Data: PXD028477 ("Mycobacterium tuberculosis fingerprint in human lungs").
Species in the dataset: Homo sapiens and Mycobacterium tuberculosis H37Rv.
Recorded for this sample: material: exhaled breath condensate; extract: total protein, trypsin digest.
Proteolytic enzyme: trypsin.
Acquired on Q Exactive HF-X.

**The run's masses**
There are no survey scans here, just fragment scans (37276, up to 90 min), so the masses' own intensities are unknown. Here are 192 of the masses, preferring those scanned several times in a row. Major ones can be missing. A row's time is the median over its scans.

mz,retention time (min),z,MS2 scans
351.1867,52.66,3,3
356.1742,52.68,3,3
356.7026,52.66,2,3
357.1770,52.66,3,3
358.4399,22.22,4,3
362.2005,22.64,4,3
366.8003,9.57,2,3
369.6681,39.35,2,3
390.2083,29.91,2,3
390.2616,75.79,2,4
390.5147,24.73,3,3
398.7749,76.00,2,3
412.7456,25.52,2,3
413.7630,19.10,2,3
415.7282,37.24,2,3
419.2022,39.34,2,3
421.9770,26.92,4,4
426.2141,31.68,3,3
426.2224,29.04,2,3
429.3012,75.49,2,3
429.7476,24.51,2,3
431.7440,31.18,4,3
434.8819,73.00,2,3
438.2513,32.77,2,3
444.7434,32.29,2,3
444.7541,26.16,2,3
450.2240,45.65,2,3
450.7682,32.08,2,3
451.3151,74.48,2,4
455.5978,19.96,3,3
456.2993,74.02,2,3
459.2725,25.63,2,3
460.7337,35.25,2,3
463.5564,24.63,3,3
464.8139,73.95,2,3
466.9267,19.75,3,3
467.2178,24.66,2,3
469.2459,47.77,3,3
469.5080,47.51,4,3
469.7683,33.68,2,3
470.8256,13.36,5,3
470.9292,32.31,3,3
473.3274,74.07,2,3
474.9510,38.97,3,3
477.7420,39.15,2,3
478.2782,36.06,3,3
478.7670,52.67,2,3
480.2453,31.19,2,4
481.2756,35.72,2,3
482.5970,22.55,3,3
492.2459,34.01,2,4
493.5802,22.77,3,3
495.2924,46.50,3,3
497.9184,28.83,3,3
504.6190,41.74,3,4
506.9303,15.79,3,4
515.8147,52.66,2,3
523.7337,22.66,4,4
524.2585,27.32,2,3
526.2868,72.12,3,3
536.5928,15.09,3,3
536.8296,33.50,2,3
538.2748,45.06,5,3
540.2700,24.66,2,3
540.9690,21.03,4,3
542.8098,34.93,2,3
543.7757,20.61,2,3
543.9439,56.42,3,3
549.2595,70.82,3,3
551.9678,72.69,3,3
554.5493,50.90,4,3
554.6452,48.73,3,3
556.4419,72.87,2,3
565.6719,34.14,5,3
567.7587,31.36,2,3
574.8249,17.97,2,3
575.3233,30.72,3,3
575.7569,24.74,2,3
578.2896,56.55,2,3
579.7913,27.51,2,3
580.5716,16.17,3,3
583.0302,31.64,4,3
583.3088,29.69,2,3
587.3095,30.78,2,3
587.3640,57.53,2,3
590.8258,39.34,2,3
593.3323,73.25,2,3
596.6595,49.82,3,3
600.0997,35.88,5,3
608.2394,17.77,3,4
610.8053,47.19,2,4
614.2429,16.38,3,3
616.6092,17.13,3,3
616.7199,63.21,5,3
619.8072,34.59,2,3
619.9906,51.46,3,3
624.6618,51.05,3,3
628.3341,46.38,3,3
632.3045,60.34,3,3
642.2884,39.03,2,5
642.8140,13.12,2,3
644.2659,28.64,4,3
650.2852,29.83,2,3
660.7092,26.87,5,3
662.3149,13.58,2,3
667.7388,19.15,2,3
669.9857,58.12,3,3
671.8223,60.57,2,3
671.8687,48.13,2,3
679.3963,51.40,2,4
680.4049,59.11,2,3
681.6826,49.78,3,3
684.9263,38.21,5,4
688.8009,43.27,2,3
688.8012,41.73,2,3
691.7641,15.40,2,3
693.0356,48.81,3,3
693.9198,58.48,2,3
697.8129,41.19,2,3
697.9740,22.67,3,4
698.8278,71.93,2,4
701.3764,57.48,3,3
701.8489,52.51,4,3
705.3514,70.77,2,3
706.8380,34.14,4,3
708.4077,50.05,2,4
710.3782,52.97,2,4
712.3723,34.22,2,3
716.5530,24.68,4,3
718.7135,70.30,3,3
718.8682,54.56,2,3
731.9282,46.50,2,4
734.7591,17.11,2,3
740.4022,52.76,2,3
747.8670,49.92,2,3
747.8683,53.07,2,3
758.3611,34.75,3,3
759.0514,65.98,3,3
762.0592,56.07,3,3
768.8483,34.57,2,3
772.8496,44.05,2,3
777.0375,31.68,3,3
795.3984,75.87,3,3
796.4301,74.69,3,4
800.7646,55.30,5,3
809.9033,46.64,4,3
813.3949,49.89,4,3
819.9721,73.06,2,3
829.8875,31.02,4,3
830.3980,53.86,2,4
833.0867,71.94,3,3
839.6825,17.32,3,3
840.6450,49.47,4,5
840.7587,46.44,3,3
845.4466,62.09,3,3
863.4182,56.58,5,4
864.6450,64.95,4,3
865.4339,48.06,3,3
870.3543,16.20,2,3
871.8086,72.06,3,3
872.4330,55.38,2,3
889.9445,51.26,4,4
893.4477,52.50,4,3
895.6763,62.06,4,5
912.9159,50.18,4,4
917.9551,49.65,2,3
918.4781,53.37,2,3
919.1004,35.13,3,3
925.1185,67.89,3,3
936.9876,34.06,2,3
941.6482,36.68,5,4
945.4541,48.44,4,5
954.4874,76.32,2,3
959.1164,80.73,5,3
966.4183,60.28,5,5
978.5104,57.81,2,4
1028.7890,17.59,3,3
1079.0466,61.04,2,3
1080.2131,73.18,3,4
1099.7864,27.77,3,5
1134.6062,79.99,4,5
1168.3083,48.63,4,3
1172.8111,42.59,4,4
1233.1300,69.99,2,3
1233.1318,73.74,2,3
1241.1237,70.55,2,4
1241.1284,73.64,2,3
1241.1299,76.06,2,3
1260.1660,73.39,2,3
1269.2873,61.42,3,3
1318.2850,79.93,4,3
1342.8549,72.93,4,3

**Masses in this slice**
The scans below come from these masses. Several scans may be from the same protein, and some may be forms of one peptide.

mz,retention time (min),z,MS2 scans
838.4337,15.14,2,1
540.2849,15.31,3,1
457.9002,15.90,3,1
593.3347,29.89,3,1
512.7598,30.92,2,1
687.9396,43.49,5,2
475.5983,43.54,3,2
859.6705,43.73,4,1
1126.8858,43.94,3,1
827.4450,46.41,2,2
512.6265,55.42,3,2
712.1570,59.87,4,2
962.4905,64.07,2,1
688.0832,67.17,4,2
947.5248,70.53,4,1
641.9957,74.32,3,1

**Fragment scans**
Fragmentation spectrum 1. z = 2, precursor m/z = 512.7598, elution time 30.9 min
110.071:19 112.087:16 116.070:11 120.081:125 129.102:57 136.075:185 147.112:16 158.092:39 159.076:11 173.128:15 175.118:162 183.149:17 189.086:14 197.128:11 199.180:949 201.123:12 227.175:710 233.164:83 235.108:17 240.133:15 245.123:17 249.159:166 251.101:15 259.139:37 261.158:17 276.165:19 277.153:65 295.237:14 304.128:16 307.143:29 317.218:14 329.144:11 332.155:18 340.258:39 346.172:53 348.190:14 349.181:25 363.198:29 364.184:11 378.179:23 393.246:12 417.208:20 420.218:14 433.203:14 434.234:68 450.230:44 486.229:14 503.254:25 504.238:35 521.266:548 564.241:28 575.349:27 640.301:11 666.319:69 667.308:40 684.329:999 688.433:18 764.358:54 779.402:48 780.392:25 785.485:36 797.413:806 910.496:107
Peptide call: FISLGEAC[Carbamidomethyl]K
Posterior probability: 90%
Protein: Complement C3 (C3, P01024)
Fragment ions: 120.081 immonium F, 129.102 y1-H2O, 147.112 y1, 233.164 a2, 261.158 b2, 307.143 y2, 348.190 b3, 378.179 y3, 564.241 y5, 764.358 y7

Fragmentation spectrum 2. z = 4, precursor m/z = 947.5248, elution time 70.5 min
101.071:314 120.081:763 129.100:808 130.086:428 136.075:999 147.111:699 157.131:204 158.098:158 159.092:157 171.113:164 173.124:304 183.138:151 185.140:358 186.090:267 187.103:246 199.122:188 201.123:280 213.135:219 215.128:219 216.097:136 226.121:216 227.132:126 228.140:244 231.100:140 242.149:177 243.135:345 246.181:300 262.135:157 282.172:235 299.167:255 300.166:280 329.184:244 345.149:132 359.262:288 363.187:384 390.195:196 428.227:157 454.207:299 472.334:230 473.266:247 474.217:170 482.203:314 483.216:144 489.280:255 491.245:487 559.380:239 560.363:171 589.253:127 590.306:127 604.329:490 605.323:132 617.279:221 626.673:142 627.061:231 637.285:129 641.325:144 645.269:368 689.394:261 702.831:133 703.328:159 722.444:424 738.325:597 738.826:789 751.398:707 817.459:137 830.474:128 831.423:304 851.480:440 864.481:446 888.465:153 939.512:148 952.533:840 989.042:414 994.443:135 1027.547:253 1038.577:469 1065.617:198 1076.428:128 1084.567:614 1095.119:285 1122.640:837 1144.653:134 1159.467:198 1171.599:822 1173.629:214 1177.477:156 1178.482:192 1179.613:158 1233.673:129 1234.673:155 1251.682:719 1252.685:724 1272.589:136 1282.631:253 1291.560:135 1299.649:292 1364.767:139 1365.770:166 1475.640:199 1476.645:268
Peptide call: NKFVTVQATFGTQVVEKVVLVSLQSGYLFIQTDK
Posterior probability: 98%
Protein: Complement C3 (C3, P01024)
Fragment ions: 101.071 immonium Q, 120.081 immonium F, 129.100 y1-H2O, 130.086 y1-NH3, 136.075 immonium Y, 147.111 y1, 226.121 b2-NH3, 329.184 int(TVQ), 363.187 y3, 474.217 y4-NH3, 489.280 b4, 491.245 y4, 604.329 y5, 626.673 b17(3+), 641.325 y11-H2O(2+), 689.394 b6, 751.398 y6, 817.459 b7, 864.481 y7, 939.512 b17(2+), 989.042 b18(2+), 1027.547 y8, 1038.577 b19(2+), 1084.567 y9, 1095.119 b20(2+), 1144.653 b21(2+), 1171.599 y10, 1282.631 y11-NH3, 1299.649 y11
Looks chimeric with: YGGGFYSTQDTINAIEGLTEYSLLVK, 3+, precursor 947.13. Ions: 246.181 y2, 359.262 y3, 482.203 b5, 559.380 y5, 645.269 b6, 722.444 y6, 952.533 y8, 1065.617 y9, 1076.428 b10, 1122.640 y10, 1177.477 b11, 1251.682 y11, 1364.767 y12, 1475.640 b14

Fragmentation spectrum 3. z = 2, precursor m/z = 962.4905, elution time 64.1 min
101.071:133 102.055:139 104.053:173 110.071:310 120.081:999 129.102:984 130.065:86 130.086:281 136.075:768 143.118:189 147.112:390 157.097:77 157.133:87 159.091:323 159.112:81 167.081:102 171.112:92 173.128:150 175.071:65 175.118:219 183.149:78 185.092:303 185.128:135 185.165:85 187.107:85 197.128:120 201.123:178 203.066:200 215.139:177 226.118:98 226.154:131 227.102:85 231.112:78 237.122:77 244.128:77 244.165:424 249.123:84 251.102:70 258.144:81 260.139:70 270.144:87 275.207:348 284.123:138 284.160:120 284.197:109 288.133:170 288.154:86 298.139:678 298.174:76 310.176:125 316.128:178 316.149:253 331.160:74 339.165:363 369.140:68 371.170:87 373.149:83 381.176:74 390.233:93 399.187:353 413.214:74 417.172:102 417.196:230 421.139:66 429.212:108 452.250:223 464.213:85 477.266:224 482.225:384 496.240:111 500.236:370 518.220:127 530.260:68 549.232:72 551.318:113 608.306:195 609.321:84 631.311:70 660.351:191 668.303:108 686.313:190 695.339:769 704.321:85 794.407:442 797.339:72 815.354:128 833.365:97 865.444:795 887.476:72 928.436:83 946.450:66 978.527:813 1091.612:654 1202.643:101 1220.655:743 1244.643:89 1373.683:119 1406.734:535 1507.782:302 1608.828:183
Peptide call: DSITTWEILAVSMSDKK
Posterior probability: 99%
Protein: Complement C3 (C3, P01024)
Fragment ions: 102.055 immonium E, 104.053 immonium M, 129.102 y1-H2O, 130.086 y1-NH3, 143.118 int(AV-CO), 147.112 y1, 157.133 int(LA-CO), 159.091 immonium W, 159.112 int(VS-CO), 171.112 int(AV), 173.128 int(SI-CO), 175.071 a2, 185.128 int(LA), 187.107 int(VS), 197.128 int(IT-H2O), 201.123 int(SI), 203.066 b2, 215.139 int(IT), 244.128 int(DK), 258.144 int(AVS), 260.139 int(TW-CO), 275.207 y2, 284.197 int(LAV), 288.133 int(TW), 288.154 a3, 298.139 b3-H2O, 316.128 int(WE), 316.149 b3, 331.160 int(SDK), 390.233 y3, 399.187 b4-H2O, 417.196 b4, 421.139 int(SMSD), 429.212 int(WEI), 477.266 y4, 500.236 b5-H2O, 518.220 int(TTWE), 530.260 int(TWEI), 608.306 y5, 686.313 b6-H2O, 695.339 y6, 704.321 b6, 794.407 y7, 815.354 b7-H2O, 833.365 b7, 865.444 y8, 928.436 b8-H2O, 946.450 b8, 978.527 y9, 1091.612 y10, 1202.643 y11-H2O, 1220.655 y11, 1406.734 y12, 1507.782 y13, 1608.828 y14

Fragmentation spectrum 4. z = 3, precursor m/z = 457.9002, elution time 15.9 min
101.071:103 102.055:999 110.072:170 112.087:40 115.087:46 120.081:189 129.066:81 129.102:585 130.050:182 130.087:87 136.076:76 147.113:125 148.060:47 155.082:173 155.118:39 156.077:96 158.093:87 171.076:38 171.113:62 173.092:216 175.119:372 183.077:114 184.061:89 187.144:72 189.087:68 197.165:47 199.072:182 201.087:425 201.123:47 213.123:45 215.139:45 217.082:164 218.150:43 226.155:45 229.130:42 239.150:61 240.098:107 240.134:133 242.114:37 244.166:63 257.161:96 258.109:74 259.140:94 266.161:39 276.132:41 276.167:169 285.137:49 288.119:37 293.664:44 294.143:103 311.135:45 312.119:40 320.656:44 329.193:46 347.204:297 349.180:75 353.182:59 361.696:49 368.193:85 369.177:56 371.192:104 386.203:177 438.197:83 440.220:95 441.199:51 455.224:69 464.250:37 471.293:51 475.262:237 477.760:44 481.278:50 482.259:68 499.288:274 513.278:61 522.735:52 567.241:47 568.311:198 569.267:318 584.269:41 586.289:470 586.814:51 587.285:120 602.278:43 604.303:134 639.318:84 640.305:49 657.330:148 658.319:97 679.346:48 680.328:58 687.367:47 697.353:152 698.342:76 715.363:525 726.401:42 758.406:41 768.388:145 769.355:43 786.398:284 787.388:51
Peptide call: KQELSEAE[Dehydrated]QATR
Posterior probability: 85%
Protein: Complement C3 (C3, P01024)
Fragment ions: 101.071 immonium Q, 102.055 immonium E, 112.087 immonium R-NH3, 120.081 b2-H2O(2+), 155.082 int(AE[Dehydrated]-CO), 158.093 y1-NH3, 173.092 int(AT), 175.119 y1, 183.077 int(AE[Dehydrated]), 189.087 int(SE-CO), 199.072 int(SE-H2O), 201.087 int(EA), 201.123 int(LS), 217.082 int(SE), 229.130 y4-H2O(2+), 239.150 b2-H2O, 240.098 int(E[Dehydrated]Q), 240.134 b2-NH3, 257.161 b2, 258.109 int(QE), 259.140 y2-NH3, 276.167 y2, 285.137 y5-NH3(2+), 288.119 int(SEA), 293.664 b5(2+), 311.135 int(AE[Dehydrated]Q), 312.119 int(EAE[Dehydrated]), 320.656 y6-NH3(2+), 329.193 y3-H2O, 347.204 y3, 349.180 b6-H2O(2+), 353.182 int(QEL-H2O), 368.193 b3-H2O, 369.177 b3-NH3, 371.192 int(QEL), 386.203 b3, 471.293 a4, 475.262 y4, 481.278 b4-H2O, 482.259 b4-NH3, 499.288 b4, 568.311 b5-H2O, 569.267 y5-NH3, 586.289 y5, 639.318 y6-H2O, 640.305 y6-NH3, 657.330 y6, 687.367 a6, 697.353 b6-H2O, 698.342 b6-NH3, 715.363 b6, 758.406 a7, 768.388 b7-H2O, 769.355 y7-NH3, 786.398 b7

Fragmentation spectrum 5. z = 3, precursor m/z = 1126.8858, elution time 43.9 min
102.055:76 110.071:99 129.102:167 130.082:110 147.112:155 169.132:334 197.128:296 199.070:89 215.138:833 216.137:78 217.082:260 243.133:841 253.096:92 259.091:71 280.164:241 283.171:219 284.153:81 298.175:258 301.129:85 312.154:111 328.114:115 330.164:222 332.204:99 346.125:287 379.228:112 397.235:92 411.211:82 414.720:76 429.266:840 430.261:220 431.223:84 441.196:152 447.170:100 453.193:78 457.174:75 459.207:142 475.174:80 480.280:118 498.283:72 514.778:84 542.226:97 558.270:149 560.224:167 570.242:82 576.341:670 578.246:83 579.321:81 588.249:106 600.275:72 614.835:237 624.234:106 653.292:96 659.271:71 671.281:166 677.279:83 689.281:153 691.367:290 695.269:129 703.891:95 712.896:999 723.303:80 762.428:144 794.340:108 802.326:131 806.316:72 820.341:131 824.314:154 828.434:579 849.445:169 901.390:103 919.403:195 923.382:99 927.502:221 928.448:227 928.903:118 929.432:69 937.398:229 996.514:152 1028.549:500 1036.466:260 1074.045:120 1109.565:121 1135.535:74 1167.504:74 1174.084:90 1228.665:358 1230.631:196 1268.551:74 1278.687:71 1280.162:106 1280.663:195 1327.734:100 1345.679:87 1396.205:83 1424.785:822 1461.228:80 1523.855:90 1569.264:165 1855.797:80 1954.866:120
Peptide call: LESEETMVLEAHDAQGDVPVTVTVHDFPGKK
Posterior probability: 99%
Protein: Complement C3 (C3, P01024)
Fragment ions: 102.055 immonium E, 110.071 immonium H, 129.102 y1-H2O, 147.112 y1, 169.132 int(VP-CO), 197.128 int(VP), 199.070 int(ES-H2O), 215.138 a2, 217.082 int(ES), 243.133 b2, 259.091 int(EE), 280.164 y5-NH3(2+), 298.175 int(PVT), 312.154 b3-H2O, 328.114 int(ESE-H2O), 330.164 b3, 346.125 int(ESE), 414.720 y7(2+), 441.196 b4-H2O, 447.170 int(SEET), 459.207 b4, 514.778 y9(2+), 570.242 b5-H2O, 588.249 b5, 614.835 y11(2+), 671.281 b6-H2O, 703.891 y13-H2O(2+), 712.896 y13(2+), 762.428 y14(2+), 802.326 b7-H2O, 820.341 b7, 828.434 y7, 901.390 b8-H2O, 919.403 b8, 927.502 y8, 996.514 y19-H2O(2+), 1028.549 y9, 1074.045 y20(2+), 1109.565 y21(2+), 1174.084 y22(2+), 1228.665 y11, 1230.631 y23(2+), 1280.162 y24(2+), 1280.663 y24(2+) isotope, 1327.734 y12, 1345.679 y25(2+), 1396.205 y26(2+), 1424.785 y13, 1523.855 y14, 1855.797 b17, 1954.866 b18

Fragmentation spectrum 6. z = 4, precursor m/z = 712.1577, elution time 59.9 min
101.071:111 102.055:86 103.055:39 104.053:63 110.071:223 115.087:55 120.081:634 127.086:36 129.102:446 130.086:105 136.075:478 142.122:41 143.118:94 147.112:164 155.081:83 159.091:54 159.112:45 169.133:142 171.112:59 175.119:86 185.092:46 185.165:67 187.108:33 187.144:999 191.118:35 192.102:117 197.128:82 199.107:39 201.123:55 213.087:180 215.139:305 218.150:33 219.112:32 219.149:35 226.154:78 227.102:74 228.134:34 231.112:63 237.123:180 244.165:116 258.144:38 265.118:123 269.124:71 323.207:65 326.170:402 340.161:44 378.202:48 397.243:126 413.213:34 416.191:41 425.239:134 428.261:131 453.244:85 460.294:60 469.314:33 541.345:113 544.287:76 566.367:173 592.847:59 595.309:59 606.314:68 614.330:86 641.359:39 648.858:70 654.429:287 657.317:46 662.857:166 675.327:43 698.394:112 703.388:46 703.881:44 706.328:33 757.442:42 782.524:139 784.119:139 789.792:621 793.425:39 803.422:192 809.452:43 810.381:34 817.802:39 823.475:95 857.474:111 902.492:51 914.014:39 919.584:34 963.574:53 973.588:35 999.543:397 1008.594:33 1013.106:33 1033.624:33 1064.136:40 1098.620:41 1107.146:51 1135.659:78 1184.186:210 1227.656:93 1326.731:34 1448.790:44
Peptide call: TIYTPGSTVLYRIFTVNHKLLPVGR
Posterior probability: 99%
Protein: Complement C3 (C3, P01024)
Fragment ions: 110.071 immonium H, 120.081 immonium F, 127.086 int(PG-CO), 136.075 immonium Y, 155.081 int(PG), 171.112 int(TP-CO), 175.119 y1, 187.144 a2, 197.128 b2-H2O, 199.107 int(TP), 201.123 int(TV), 215.139 b2, 237.123 int(YT-CO), 265.118 int(YT), 378.202 b3, 428.261 y4, 460.294 y8(2+), 541.345 y5, 654.429 y6, 757.442 y20(3+), 782.524 y7, 789.792 y21(3+), 823.475 y22(3+), 919.584 y8, 963.574 y16(2+), 1013.106 y17(2+), 1033.624 y9, 1107.146 y19(2+), 1135.659 y20(2+), 1184.186 y21(2+)

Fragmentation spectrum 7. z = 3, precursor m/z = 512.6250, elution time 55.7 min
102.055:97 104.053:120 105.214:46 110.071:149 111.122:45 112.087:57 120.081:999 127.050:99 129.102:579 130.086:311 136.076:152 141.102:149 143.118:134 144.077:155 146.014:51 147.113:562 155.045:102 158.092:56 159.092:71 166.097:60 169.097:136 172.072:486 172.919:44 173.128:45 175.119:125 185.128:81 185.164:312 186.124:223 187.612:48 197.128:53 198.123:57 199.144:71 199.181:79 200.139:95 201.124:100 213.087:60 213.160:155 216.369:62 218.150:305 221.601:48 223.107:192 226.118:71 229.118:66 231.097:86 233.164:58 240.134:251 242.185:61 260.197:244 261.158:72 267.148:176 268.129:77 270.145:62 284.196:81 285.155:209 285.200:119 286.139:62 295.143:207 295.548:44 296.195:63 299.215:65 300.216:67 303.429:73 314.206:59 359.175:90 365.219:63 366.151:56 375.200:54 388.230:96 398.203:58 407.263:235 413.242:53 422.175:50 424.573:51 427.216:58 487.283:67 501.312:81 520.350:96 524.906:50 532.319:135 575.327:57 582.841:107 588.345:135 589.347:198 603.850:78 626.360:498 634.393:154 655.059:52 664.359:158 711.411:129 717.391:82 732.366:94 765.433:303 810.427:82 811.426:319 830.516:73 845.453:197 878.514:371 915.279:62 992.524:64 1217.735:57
Peptide call: NGISTK[Carbamidomethyl]LMNIFLK
Posterior probability: 90%
Protein: Complement C3 (C3, P01024)
Fragment ions: 104.053 immonium M, 120.081 immonium F, 129.102 y1-H2O, 130.086 y1-NH3, 144.077 a2, 147.113 y1, 155.045 b2-NH3, 172.072 b2, 173.128 int(IS-CO), 201.124 int(IS), 233.164 int(IF-CO), 242.185 y2-H2O, 260.197 y2, 261.158 int(IF), 267.148 b3-H2O, 268.129 b3-NH3, 285.155 b3, 359.175 int(LMN), 375.200 int(NIF), 407.263 y3, 520.350 y4, 532.319 y8(2+), 582.841 y9(2+), 626.360 y10(2+), 634.393 y5, 711.411 y12(2+), 765.433 y6, 878.514 y7

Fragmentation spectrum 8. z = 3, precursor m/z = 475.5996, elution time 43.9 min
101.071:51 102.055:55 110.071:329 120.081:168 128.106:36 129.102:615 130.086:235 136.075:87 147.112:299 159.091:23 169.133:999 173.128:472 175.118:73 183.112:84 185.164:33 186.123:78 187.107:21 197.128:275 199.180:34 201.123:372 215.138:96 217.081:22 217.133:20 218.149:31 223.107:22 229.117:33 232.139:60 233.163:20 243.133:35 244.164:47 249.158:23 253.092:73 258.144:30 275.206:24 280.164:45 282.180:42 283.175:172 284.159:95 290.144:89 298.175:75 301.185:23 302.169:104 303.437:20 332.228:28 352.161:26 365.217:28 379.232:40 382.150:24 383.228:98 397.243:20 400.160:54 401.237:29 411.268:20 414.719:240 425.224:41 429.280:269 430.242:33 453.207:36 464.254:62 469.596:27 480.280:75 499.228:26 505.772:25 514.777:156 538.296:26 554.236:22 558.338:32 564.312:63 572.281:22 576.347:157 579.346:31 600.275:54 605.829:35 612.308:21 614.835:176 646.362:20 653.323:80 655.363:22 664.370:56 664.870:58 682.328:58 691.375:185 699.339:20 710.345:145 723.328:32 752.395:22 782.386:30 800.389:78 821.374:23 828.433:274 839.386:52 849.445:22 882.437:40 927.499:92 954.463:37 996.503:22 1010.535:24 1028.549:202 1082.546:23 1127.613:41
Against scan 5, the neutral mass is about 1953.86 Da lighter. Shared peaks include scan 5's y1, y7, y7(2+), y8, y9, y9(2+) and y11(2+).
Peptide call: PVTVTVHDFPGKK
Posterior probability: 99%
Protein: Complement C3 (C3, P01024)
Fragment ions: 110.071 immonium H, 120.081 immonium F, 129.102 y1-H2O, 130.086 y1-NH3, 147.112 y1, 169.133 a2, 173.128 int(VT-CO), 183.112 int(VT-H2O), 186.123 int(GK), 197.128 b2, 201.123 int(VT), 253.092 int(HD), 275.206 y2, 280.164 b3-H2O, 283.175 int(PGK), 284.159 int(TVT-H2O), 298.175 b3, 302.169 int(TVT), 332.228 y3, 352.161 int(VHD), 379.232 b4-H2O, 397.243 b4, 400.160 int(HDF), 401.237 int(VTVT), 411.268 y4-H2O, 414.719 y7(2+), 425.224 b8(2+), 429.280 y4, 430.242 int(FPGK), 453.207 int(TVHD), 464.254 y8(2+), 469.596 parent-H2O(3+), 480.280 b5-H2O, 499.228 int(VHDF), 505.772 y9-H2O(2+), 514.777 y9(2+), 564.312 y10(2+), 576.347 y5, 579.346 b6-H2O, 605.829 y11-H2O(2+), 614.835 y11(2+), 655.363 y12-H2O(2+), 664.370 y12(2+), 664.870 y12(2+) isotope, 691.375 y6, 828.433 y7, 849.445 b8, 927.499 y8, 996.503 b9, 1010.535 y9-H2O, 1028.549 y9, 1127.613 y10

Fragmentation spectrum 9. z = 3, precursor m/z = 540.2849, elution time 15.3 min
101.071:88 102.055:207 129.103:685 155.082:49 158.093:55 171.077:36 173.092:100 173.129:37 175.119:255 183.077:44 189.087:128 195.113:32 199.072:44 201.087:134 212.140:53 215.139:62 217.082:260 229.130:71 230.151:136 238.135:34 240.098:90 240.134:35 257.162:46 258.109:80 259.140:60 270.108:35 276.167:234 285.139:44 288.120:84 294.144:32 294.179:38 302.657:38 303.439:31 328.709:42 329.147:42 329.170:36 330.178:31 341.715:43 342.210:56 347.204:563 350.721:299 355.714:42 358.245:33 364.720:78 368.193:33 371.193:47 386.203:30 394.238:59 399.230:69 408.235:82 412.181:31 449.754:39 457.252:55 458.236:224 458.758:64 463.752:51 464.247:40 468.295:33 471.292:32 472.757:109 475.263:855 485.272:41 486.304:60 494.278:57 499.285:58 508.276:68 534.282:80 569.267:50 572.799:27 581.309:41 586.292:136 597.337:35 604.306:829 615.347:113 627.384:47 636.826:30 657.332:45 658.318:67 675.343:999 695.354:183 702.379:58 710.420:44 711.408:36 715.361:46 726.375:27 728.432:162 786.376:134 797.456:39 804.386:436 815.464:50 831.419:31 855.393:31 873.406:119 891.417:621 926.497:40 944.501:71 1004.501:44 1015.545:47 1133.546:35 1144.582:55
Against scan 4, the neutral mass is about 247.15 Da heavier. Recurring here: that scan's y1, y2, y3 and y4.
Peptide call: TKKQELSEAEQATR
Posterior probability: 98%
Protein: Complement C3 (C3, P01024)
Fragment ions: 101.071 immonium Q, 102.055 immonium E, 155.082 int(AT-H2O), 158.093 y1-NH3, 173.092 int(AT), 175.119 y1, 183.077 int(EA-H2O), 189.087 int(SE-CO), 199.072 int(SE-H2O), 201.087 int(EA), 212.140 b2-H2O, 217.082 int(SE), 229.130 y4-H2O(2+), 230.151 b2, 238.135 y4(2+), 240.098 int(QE-H2O), 257.162 int(KQ), 258.109 int(QE), 259.140 y2-NH3, 270.108 int(SEA-H2O), 276.167 y2, 288.120 int(SEA), 294.144 y5-NH3(2+), 302.657 y5(2+), 329.147 int(AEQ), 329.170 y6-H2O(2+), 330.178 y3-NH3, 347.204 y3, 355.714 b6-H2O(2+), 358.245 b3, 364.720 b6(2+), 368.193 int(KQE-H2O), 371.193 int(QEL), 386.203 int(KQE), 399.230 b7-H2O(2+), 408.235 b7(2+), 457.252 y4-H2O, 458.236 y4-NH3, 463.752 b8-H2O(2+), 464.247 b8-NH3(2+), 468.295 b4-H2O, 472.757 b8(2+), 475.263 y4, 486.304 b4, 499.285 int(KQEL), 508.276 b9(2+), 534.282 parent-H2O(3+), 572.799 b10(2+), 586.292 y5-H2O, 597.337 b5-H2O, 604.306 y5, 615.347 b5, 636.826 b11(2+), 657.332 y6-H2O, 658.318 y6-NH3, 675.343 y6, 695.354 y12(2+), 710.420 b6-H2O, 711.408 b6-NH3, 728.432 b6, 786.376 y7-H2O, 797.456 b7-H2O, 804.386 y7, 815.464 b7, 873.406 y8-H2O, 891.417 y8, 926.497 b8-H2O, 944.501 b8, 1004.501 y9, 1015.545 b9, 1133.546 y10, 1144.582 b10

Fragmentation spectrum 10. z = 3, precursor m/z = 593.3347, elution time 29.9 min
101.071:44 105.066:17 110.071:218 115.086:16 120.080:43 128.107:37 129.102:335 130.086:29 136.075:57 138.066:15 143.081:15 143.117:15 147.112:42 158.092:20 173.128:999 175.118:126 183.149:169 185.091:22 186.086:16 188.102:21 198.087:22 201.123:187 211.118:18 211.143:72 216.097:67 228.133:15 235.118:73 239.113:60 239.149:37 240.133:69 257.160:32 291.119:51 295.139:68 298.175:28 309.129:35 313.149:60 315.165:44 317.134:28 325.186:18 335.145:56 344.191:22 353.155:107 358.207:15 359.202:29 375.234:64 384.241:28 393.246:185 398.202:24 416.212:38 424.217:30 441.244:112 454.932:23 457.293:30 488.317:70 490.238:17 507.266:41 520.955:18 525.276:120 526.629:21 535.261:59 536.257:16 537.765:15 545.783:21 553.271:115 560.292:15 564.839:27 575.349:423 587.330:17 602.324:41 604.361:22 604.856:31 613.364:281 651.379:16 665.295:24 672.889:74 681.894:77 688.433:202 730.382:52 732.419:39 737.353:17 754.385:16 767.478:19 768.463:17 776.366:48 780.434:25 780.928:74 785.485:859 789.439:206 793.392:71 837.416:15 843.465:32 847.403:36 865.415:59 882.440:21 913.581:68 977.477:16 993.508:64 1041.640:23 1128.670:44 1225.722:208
Peptide call: SINTHPSQKPLSITVR
Posterior probability: 99%
Protein: Complement C3 (C3, P01024)
Fragment ions: 101.071 immonium Q, 110.071 immonium H, 158.092 y1-NH3, 173.128 a2, 175.118 y1, 183.149 int(PL-CO), 185.091 int(PS), 188.102 int(NT-CO), 198.087 int(NT-H2O), 201.123 b2, 211.118 int(TH-CO), 211.143 int(PL), 216.097 int(NT), 228.133 int(IN), 235.118 int(HP), 239.113 int(TH), 257.160 y2-NH3, 295.139 int(PSQ-H2O), 298.175 int(PLS), 313.149 int(PSQ), 315.165 b3, 335.145 int(NTH-H2O), 344.191 int(SQK), 353.155 int(NTH), 358.207 y3-NH3, 375.234 y3, 384.241 y7-H2O(2+), 393.246 y7(2+), 398.202 b4-H2O, 416.212 b4, 441.244 int(PSQK), 457.293 y8(2+), 488.317 y4, 525.276 a5, 526.629 y14(3+), 535.261 b5-H2O, 545.783 b10(2+), 553.271 b5, 564.839 y10(2+), 575.349 y5, 587.330 parent-H2O(3+), 602.324 b11(2+), 604.361 y11-H2O(2+), 604.856 y11-NH3(2+), 613.364 y11(2+), 651.379 int(PSQKPL), 672.889 y12-H2O(2+), 681.894 y12(2+), 688.433 y6, 732.419 y13(2+), 737.353 b7, 767.478 y7-H2O, 768.463 y7-NH3, 780.434 y14-H2O(2+), 780.928 y14-NH3(2+), 785.485 y7, 789.439 y14(2+), 837.416 a8, 847.403 b8-H2O, 865.415 b8, 913.581 y8, 993.508 b9, 1041.640 y9, 1128.670 y10, 1225.722 y11

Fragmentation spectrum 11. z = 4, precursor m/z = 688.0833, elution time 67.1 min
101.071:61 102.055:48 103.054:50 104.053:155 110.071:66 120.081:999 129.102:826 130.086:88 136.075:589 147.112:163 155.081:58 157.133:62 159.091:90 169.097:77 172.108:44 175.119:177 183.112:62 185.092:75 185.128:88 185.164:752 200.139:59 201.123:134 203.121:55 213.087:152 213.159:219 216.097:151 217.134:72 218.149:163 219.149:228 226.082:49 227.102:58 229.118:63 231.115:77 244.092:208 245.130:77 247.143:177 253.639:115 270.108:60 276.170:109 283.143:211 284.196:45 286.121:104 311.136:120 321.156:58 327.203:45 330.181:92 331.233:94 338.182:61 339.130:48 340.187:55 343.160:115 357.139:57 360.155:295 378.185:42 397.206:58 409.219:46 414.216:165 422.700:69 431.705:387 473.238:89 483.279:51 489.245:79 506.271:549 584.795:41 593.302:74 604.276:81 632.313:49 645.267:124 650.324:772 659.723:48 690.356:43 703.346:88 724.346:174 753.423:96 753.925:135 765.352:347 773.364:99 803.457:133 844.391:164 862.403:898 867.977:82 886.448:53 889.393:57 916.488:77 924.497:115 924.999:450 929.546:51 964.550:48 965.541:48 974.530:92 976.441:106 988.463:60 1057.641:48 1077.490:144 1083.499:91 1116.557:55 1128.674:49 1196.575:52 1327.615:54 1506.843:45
Peptide call: YFKPGMPFDLMVFVTNPDGSPAYR
Posterior probability: 99%
Protein: Complement C3 (C3, P01024)
Fragment ions: 104.053 immonium M, 120.081 immonium F, 136.075 immonium Y, 155.081 int(PG), 169.097 int(PA), 175.119 y1, 183.112 int(VT-H2O), 185.092 int(SP), 201.123 int(VT), 203.121 int(MV-CO), 213.087 int(PD), 216.097 int(TN), 219.149 int(VF-CO), 229.118 int(DL), 231.115 int(MV), 245.130 y4-NH3(2+), 247.143 int(VF), 253.639 y4(2+), 270.108 int(PDG), 276.170 int(FK), 283.143 a2, 286.121 int(PGM), 311.136 b2, 321.156 y2-NH3, 338.182 y2, 357.139 int(PDGS), 360.155 int(PFD), 378.185 int(MVF), 409.219 y3, 414.216 int(KPGM), 422.700 y8-H2O(2+), 431.705 y8(2+), 473.238 int(PFDL), 489.245 y4-NH3, 506.271 y4, 593.302 b5, 604.276 int(PFDLM), 632.313 y6-H2O, 645.267 int(PGMPFD), 650.324 y6, 703.346 y13-NH3(2+), 724.346 b6, 765.352 y7, 844.391 y8-H2O, 862.403 y8, 976.441 y9, 1077.490 y10, 1083.499 b9, 1196.575 b10, 1327.615 b11

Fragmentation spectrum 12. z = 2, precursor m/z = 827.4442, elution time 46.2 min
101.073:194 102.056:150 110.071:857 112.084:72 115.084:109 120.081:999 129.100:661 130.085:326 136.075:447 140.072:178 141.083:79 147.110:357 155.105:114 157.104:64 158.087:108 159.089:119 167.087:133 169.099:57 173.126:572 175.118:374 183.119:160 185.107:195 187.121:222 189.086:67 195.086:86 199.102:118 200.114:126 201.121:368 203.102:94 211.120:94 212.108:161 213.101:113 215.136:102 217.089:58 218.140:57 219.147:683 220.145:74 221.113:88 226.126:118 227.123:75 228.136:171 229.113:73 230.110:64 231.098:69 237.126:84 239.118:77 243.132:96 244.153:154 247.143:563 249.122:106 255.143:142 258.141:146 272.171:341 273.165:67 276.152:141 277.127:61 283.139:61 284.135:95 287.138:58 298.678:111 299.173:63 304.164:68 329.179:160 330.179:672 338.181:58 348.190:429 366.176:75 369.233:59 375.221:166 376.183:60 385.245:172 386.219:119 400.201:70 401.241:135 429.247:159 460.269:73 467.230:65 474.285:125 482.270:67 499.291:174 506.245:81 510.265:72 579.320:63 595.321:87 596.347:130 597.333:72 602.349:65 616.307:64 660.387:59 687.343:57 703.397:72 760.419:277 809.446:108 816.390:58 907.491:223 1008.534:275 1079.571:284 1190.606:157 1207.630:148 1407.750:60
Peptide call: FVTVQATFGTQVVEK
Posterior probability: 99%
Protein: Complement C3 (C3, P01024)
Fragment ions: 102.056 immonium E, 120.081 immonium F, 129.100 y1-H2O, 130.085 y1-NH3, 147.110 y1, 219.147 a2, 247.143 b2, 258.141 y2-H2O, 276.152 y2, 299.173 int(VQA), 329.179 int(TVQ), 330.179 b3-H2O, 348.190 b3, 375.221 y3, 429.247 b4-H2O, 474.285 y4, 595.321 y11-H2O(2+), 602.349 y5, 703.397 y6, 760.419 y7, 907.491 y8, 1008.534 y9, 1079.571 y10, 1190.606 y11-NH3, 1207.630 y11, 1407.750 y13

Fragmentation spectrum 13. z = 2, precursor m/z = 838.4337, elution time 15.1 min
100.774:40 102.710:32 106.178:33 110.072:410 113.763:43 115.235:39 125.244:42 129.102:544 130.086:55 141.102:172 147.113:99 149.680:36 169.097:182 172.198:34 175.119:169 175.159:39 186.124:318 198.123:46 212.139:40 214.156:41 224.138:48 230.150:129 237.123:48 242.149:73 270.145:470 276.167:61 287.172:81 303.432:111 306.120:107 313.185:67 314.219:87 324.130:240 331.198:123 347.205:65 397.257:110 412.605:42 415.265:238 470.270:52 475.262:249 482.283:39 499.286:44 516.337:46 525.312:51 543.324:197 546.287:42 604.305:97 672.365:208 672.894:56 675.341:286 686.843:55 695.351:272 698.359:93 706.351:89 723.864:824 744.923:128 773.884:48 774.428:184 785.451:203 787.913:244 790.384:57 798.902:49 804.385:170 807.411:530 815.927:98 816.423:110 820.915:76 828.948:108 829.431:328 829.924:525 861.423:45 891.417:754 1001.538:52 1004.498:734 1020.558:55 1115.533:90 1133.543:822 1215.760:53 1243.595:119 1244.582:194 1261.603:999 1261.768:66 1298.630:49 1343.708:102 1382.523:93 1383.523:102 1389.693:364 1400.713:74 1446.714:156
Compared with scan 9, the neutral mass is about 57.02 Da heavier. Shared peaks include that scan's y3, y4, y5, y6, y7, y8, y9 and y10. Moved by the same mass, divided by the ion's charge: that scan's b3 to 415.265, b4 to 543.324, b5 to 672.365, b6 to 785.451, y12(2+) to 723.864.
Peptide call: TKK[Carbamidomethyl]QELSEAEQATR
Posterior probability: 65%
Could also be: TK[Carbamidomethyl]KQELSEAEQATR (5%)
Protein: Complement C3 (C3, P01024), if the peptide is right
Fragment ions for the first candidate: 175.119 y1, 212.139 b2-H2O, 230.150 b2, 276.167 y2, 314.219 int(KK[Carbamidomethyl]), 347.205 y3, 397.257 b3-H2O, 415.265 b3, 475.262 y4, 525.312 b4-H2O, 543.324 b4, 604.305 y5, 672.365 b5, 675.341 y6, 723.864 y12(2+), 785.451 b6, 787.913 y13(2+), 804.385 y7, 829.431 parent-H2O(2+), 829.924 parent-NH3(2+), 891.417 y8, 1004.498 y9, 1115.533 y10-H2O, 1133.543 y10, 1243.595 y11-H2O, 1244.582 y11-NH3, 1261.603 y11, 1400.713 b12, 1446.714 y12

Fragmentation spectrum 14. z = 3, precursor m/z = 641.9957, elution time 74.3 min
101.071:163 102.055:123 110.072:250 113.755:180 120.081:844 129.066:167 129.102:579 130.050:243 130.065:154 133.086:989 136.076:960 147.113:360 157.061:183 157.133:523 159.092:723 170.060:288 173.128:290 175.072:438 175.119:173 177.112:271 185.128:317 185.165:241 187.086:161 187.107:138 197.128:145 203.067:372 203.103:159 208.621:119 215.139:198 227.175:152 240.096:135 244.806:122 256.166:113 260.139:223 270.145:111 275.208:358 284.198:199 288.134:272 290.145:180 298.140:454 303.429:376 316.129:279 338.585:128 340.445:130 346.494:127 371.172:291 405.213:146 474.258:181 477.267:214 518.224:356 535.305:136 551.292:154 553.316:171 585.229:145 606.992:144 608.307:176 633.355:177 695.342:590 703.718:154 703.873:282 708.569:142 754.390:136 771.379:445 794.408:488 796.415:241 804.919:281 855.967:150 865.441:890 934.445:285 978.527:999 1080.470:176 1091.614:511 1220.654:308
The same neutral mass as scan 3, in a different charge state, but 10 min later. The peaks in common include scan 3's y4, y5, y6, y7, y8, y9, y10 and y11.
Peptide call: DSITTWEILAVSMSDKK
Posterior probability: 99%
Protein: Complement C3 (C3, P01024)
Fragment ions: 102.055 immonium E, 129.102 y1-H2O, 147.113 y1, 159.092 immonium W, 175.072 a2, 187.107 y3-NH3(2+), 203.067 b2, 275.208 y2, 284.198 int(LAV), 298.140 b3-H2O, 477.267 y4, 518.224 int(TTWE), 608.307 y5, 695.342 y6, 703.873 y12(2+), 754.390 y13(2+), 794.408 y7, 804.919 y14(2+), 865.441 y8, 978.527 y9, 1091.614 y10, 1220.654 y11

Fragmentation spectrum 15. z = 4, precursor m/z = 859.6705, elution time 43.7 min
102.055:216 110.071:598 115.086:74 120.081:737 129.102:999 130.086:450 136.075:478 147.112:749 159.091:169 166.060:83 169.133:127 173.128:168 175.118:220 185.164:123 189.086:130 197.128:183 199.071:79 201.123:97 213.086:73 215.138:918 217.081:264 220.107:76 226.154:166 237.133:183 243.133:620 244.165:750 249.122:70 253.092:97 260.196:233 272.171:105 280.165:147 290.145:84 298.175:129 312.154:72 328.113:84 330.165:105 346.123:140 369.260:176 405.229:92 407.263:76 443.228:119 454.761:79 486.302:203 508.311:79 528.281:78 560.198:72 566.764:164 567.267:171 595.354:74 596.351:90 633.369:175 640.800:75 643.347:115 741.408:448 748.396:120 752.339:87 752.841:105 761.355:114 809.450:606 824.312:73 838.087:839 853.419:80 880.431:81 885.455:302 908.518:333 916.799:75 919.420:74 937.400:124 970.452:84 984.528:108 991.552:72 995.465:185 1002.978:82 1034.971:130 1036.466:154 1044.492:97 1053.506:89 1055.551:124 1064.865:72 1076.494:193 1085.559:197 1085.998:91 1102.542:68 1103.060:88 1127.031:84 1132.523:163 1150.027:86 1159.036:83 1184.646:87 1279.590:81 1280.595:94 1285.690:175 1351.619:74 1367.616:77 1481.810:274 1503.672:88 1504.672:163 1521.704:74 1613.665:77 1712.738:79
Peptide call: LESEETMVLEAHDAQGDVPVTVTVHDFPGK[Carbamidomethyl]K
Posterior probability: 40%
Protein: Complement C3 (C3, P01024), if the peptide is right
Fragment ions: 102.055 immonium E, 110.071 immonium H, 120.081 immonium F, 129.102 y1-H2O, 130.086 y1-NH3, 147.112 y1, 215.138 a2, 243.133 b2, 280.165 int(PVT-H2O), 298.175 int(PVT), 312.154 b3-H2O, 328.113 int(ESE-H2O), 330.165 b3, 346.123 int(ESE), 443.228 y7(2+), 486.302 y4, 633.369 y5, 643.347 y11(2+), 741.408 y13(2+), 748.396 y6, 885.455 y7, 984.528 y8, 1085.559 y9, 1102.542 y20(2+), 1184.646 y10, 1285.690 y11, 1351.619 b12-H2O, 1481.810 y13

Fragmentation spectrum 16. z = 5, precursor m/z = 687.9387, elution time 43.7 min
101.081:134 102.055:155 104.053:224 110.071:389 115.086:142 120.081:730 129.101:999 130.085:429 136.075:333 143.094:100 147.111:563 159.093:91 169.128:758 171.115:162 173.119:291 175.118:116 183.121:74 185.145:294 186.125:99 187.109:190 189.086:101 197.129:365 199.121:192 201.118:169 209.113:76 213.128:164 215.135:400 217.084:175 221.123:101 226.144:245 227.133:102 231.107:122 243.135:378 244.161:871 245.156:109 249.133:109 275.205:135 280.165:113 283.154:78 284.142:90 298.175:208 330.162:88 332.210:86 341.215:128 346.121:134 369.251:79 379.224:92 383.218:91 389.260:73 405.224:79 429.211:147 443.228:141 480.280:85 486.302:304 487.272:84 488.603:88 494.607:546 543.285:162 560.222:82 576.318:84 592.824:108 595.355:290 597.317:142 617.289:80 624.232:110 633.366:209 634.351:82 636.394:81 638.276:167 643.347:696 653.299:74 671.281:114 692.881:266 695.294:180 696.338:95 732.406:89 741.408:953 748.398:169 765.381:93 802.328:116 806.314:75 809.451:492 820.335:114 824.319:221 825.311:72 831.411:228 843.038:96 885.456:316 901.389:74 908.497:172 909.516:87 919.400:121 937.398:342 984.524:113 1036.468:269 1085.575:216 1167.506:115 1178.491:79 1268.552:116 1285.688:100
Relative to scan 5, the neutral mass is about 57.02 Da heavier. The peaks in common include scan 5's b2, b3, b7, b8 and y1. Shifted by that mass, divided by the ion's charge: scan 5's y7 to 885.456, y7(2+) to 443.228, y8 to 984.524, y9 to 1085.575, y9(2+) to 543.285.
Peptide call: LESEETMVLEAHDAQGDVPVTVTVHDFPGK[Carbamidomethyl]K
Posterior probability: 65%
Protein: Complement C3 (C3, P01024), if the peptide is right
Fragment ions: 102.055 immonium E, 104.053 immonium M, 110.071 immonium H, 120.081 immonium F, 129.101 y1-H2O, 130.085 y1-NH3, 147.111 y1, 215.135 a2, 243.135 b2, 280.165 int(PVT-H2O), 298.175 int(PVT), 330.162 b3, 346.121 int(ESE), 443.228 y7(2+), 486.302 y4, 494.607 y13(3+), 543.285 y9(2+), 592.824 y10(2+), 633.366 y5, 643.347 y11(2+), 671.281 b6-H2O, 692.881 y12(2+), 732.406 y13-H2O(2+), 741.408 y13(2+), 748.398 y6, 802.328 b7-H2O, 820.335 b7, 885.456 y7, 901.389 b8-H2O, 919.400 b8, 984.524 y8, 1085.575 y9, 1285.688 y11

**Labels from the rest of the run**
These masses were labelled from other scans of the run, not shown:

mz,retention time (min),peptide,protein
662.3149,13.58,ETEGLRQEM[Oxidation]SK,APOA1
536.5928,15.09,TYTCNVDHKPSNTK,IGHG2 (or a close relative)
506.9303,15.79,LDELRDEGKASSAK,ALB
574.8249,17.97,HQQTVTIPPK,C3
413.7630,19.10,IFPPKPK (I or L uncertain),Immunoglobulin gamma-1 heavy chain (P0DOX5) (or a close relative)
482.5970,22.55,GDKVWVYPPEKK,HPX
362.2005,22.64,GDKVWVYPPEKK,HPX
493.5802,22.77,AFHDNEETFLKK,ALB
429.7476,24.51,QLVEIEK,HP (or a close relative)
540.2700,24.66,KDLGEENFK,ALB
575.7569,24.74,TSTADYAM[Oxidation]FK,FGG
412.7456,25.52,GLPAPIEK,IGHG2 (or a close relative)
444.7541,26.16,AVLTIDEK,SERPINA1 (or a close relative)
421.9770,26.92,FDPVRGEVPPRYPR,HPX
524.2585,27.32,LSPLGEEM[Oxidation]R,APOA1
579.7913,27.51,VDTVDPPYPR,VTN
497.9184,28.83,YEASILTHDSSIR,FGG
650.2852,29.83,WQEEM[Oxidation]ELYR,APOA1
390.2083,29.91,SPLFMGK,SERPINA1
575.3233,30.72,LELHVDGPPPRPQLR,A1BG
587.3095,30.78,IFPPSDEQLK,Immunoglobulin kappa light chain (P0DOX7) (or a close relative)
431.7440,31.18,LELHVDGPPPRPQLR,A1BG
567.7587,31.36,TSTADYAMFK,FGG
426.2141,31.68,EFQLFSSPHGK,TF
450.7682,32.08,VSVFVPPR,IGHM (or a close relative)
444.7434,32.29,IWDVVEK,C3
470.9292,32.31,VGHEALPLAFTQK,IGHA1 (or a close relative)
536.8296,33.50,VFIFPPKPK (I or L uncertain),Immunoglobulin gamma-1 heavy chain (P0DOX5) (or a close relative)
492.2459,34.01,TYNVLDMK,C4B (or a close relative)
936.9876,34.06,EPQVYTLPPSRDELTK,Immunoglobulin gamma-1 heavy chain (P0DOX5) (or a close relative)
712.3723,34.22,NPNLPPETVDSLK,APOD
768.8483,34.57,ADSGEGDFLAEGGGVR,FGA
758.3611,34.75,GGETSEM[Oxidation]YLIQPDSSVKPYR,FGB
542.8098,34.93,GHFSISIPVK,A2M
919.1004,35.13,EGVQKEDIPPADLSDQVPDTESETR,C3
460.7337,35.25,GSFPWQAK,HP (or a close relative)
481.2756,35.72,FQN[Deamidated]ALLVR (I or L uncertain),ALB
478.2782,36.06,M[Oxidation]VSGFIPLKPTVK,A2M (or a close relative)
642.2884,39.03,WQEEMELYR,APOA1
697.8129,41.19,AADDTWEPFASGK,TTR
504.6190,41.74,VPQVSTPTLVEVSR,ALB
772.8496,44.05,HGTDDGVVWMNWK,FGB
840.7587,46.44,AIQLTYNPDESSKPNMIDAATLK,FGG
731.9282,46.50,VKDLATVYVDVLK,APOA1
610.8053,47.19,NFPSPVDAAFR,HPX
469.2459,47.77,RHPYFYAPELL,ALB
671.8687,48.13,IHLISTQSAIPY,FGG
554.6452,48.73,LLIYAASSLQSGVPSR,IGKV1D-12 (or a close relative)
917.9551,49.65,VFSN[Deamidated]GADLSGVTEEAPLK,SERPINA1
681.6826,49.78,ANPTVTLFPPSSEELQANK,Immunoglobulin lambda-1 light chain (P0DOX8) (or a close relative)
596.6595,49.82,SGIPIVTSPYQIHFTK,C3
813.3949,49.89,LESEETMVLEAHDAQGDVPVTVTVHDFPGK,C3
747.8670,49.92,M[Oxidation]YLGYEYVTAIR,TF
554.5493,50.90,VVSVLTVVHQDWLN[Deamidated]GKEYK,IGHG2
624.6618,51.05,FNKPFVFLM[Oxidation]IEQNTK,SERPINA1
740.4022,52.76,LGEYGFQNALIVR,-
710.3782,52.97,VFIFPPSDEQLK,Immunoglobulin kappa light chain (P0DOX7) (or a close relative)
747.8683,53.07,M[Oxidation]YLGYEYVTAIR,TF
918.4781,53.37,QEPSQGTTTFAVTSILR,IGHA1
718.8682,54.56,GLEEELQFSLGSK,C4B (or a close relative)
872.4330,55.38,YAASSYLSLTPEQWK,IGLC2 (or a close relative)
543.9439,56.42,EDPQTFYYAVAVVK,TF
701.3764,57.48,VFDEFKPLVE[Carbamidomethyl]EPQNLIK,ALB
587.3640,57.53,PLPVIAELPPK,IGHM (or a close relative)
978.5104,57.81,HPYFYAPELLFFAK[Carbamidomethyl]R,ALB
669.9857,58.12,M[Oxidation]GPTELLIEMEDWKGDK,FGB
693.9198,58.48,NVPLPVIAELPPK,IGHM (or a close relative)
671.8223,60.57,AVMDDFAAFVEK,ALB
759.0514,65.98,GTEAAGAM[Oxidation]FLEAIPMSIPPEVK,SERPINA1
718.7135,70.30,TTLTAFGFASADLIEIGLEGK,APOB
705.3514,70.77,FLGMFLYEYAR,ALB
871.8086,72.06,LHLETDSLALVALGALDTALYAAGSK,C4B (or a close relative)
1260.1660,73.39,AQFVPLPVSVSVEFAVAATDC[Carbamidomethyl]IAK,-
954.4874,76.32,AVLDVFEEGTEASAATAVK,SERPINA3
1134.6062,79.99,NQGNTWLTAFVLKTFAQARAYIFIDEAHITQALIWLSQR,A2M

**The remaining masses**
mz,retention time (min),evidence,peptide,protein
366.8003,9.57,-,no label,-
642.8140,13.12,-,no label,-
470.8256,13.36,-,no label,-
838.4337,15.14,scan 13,TKK[Carbamidomethyl]QELSEAEQATR (uncertain),"C3, if the peptide is right"
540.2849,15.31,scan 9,TKKQELSEAEQATR,C3
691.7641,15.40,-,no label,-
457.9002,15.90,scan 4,KQELSEAE[Dehydrated]QATR,C3
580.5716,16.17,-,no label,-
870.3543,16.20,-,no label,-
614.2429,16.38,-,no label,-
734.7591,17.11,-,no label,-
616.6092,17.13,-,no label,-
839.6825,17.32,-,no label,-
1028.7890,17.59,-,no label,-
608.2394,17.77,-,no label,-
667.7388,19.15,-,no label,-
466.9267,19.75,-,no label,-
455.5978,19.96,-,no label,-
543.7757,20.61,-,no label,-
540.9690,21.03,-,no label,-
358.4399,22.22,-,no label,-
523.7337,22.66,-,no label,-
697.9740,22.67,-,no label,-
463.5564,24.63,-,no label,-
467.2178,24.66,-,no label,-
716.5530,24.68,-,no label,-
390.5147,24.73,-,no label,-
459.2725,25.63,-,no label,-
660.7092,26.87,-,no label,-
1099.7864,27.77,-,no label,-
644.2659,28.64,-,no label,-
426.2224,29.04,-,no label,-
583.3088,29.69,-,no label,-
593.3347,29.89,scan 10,SINTHPSQKPLSITVR,C3
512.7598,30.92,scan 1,FISLGEAC[Carbamidomethyl]K,C3
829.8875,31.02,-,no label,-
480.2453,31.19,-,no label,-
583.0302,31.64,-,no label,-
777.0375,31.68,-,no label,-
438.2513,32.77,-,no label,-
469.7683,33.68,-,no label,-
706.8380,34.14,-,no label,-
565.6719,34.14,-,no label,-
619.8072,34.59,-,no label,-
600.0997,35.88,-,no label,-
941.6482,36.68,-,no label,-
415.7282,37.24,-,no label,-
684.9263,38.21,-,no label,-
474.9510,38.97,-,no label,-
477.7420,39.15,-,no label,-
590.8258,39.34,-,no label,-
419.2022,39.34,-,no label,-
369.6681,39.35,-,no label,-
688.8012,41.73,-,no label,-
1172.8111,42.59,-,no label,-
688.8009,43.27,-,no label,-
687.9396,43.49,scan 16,LESEETMVLEAHDAQGDVPVTVTVHDFPGK[Carbamidomethyl]K (uncertain),"C3, if the peptide is right"
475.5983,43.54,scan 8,PVTVTVHDFPGKK,C3
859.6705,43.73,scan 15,LESEETMVLEAHDAQGDVPVTVTVHDFPGK[Carbamidomethyl]K (only a guess),"C3, if the peptide is right"
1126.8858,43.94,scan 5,LESEETMVLEAHDAQGDVPVTVTVHDFPGKK,C3
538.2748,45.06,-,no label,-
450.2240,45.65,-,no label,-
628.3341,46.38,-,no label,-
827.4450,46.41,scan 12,FVTVQATFGTQVVEK,C3
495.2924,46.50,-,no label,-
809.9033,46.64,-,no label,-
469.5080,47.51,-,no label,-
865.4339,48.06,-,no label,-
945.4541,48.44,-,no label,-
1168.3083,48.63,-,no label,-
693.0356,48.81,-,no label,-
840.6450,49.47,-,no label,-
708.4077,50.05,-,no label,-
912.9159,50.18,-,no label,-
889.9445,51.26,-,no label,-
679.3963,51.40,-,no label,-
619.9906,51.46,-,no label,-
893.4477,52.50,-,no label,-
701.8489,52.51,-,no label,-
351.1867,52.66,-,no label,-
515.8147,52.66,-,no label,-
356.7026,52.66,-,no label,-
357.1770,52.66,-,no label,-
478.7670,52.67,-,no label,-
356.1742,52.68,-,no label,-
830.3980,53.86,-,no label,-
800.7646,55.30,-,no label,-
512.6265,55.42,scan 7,NGISTK[Carbamidomethyl]LMNIFLK,C3
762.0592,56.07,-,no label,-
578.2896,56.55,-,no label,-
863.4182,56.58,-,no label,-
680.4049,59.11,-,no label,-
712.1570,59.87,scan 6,TIYTPGSTVLYRIFTVNHKLLPVGR,C3
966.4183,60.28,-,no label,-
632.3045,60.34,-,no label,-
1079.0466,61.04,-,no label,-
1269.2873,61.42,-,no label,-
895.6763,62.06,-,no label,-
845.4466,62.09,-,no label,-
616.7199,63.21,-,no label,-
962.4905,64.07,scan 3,DSITTWEILAVSMSDKK,C3
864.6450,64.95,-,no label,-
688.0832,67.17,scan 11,YFKPGMPFDLMVFVTNPDGSPAYR,C3
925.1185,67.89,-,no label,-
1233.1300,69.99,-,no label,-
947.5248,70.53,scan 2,NKFVTVQATFGTQVVEKVVLVSLQSGYLFIQTDK,C3
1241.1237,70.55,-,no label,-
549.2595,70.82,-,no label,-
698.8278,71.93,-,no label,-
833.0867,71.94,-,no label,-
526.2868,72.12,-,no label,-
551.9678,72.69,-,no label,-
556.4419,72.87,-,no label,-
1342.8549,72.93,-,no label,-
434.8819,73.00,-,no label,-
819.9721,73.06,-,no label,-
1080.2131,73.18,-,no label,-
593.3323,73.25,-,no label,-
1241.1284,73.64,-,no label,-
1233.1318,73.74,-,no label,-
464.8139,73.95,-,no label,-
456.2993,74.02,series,"likely an ethoxylated polymer, one of a series with steps of C2H4O",-
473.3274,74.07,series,"likely an ethoxylated polymer, one of a series with steps of C2H4O",-
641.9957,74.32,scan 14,DSITTWEILAVSMSDKK,C3
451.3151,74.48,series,"likely an ethoxylated polymer, one of a series with steps of C2H4O",-
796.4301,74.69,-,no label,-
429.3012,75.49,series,"likely an ethoxylated polymer, one of a series with steps of C2H4O",-
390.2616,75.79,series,"likely an ethoxylated polymer, one of a series with steps of C2H4O",-
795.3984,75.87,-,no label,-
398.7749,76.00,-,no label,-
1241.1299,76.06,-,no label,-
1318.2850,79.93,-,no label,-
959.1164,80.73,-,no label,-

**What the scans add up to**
- Scans 1, 2, 3, 4, 5, 6, 7, 8, 9, 10, 11, 12 and 14: 12 peptides of Complement C3 (C3, P01024). These scans cover residues 36-66, 103-161, 363-386, 410-439, 713-721 and 784-813 of its 1663 residues. Scans 13, 15 and 16 may belong here too.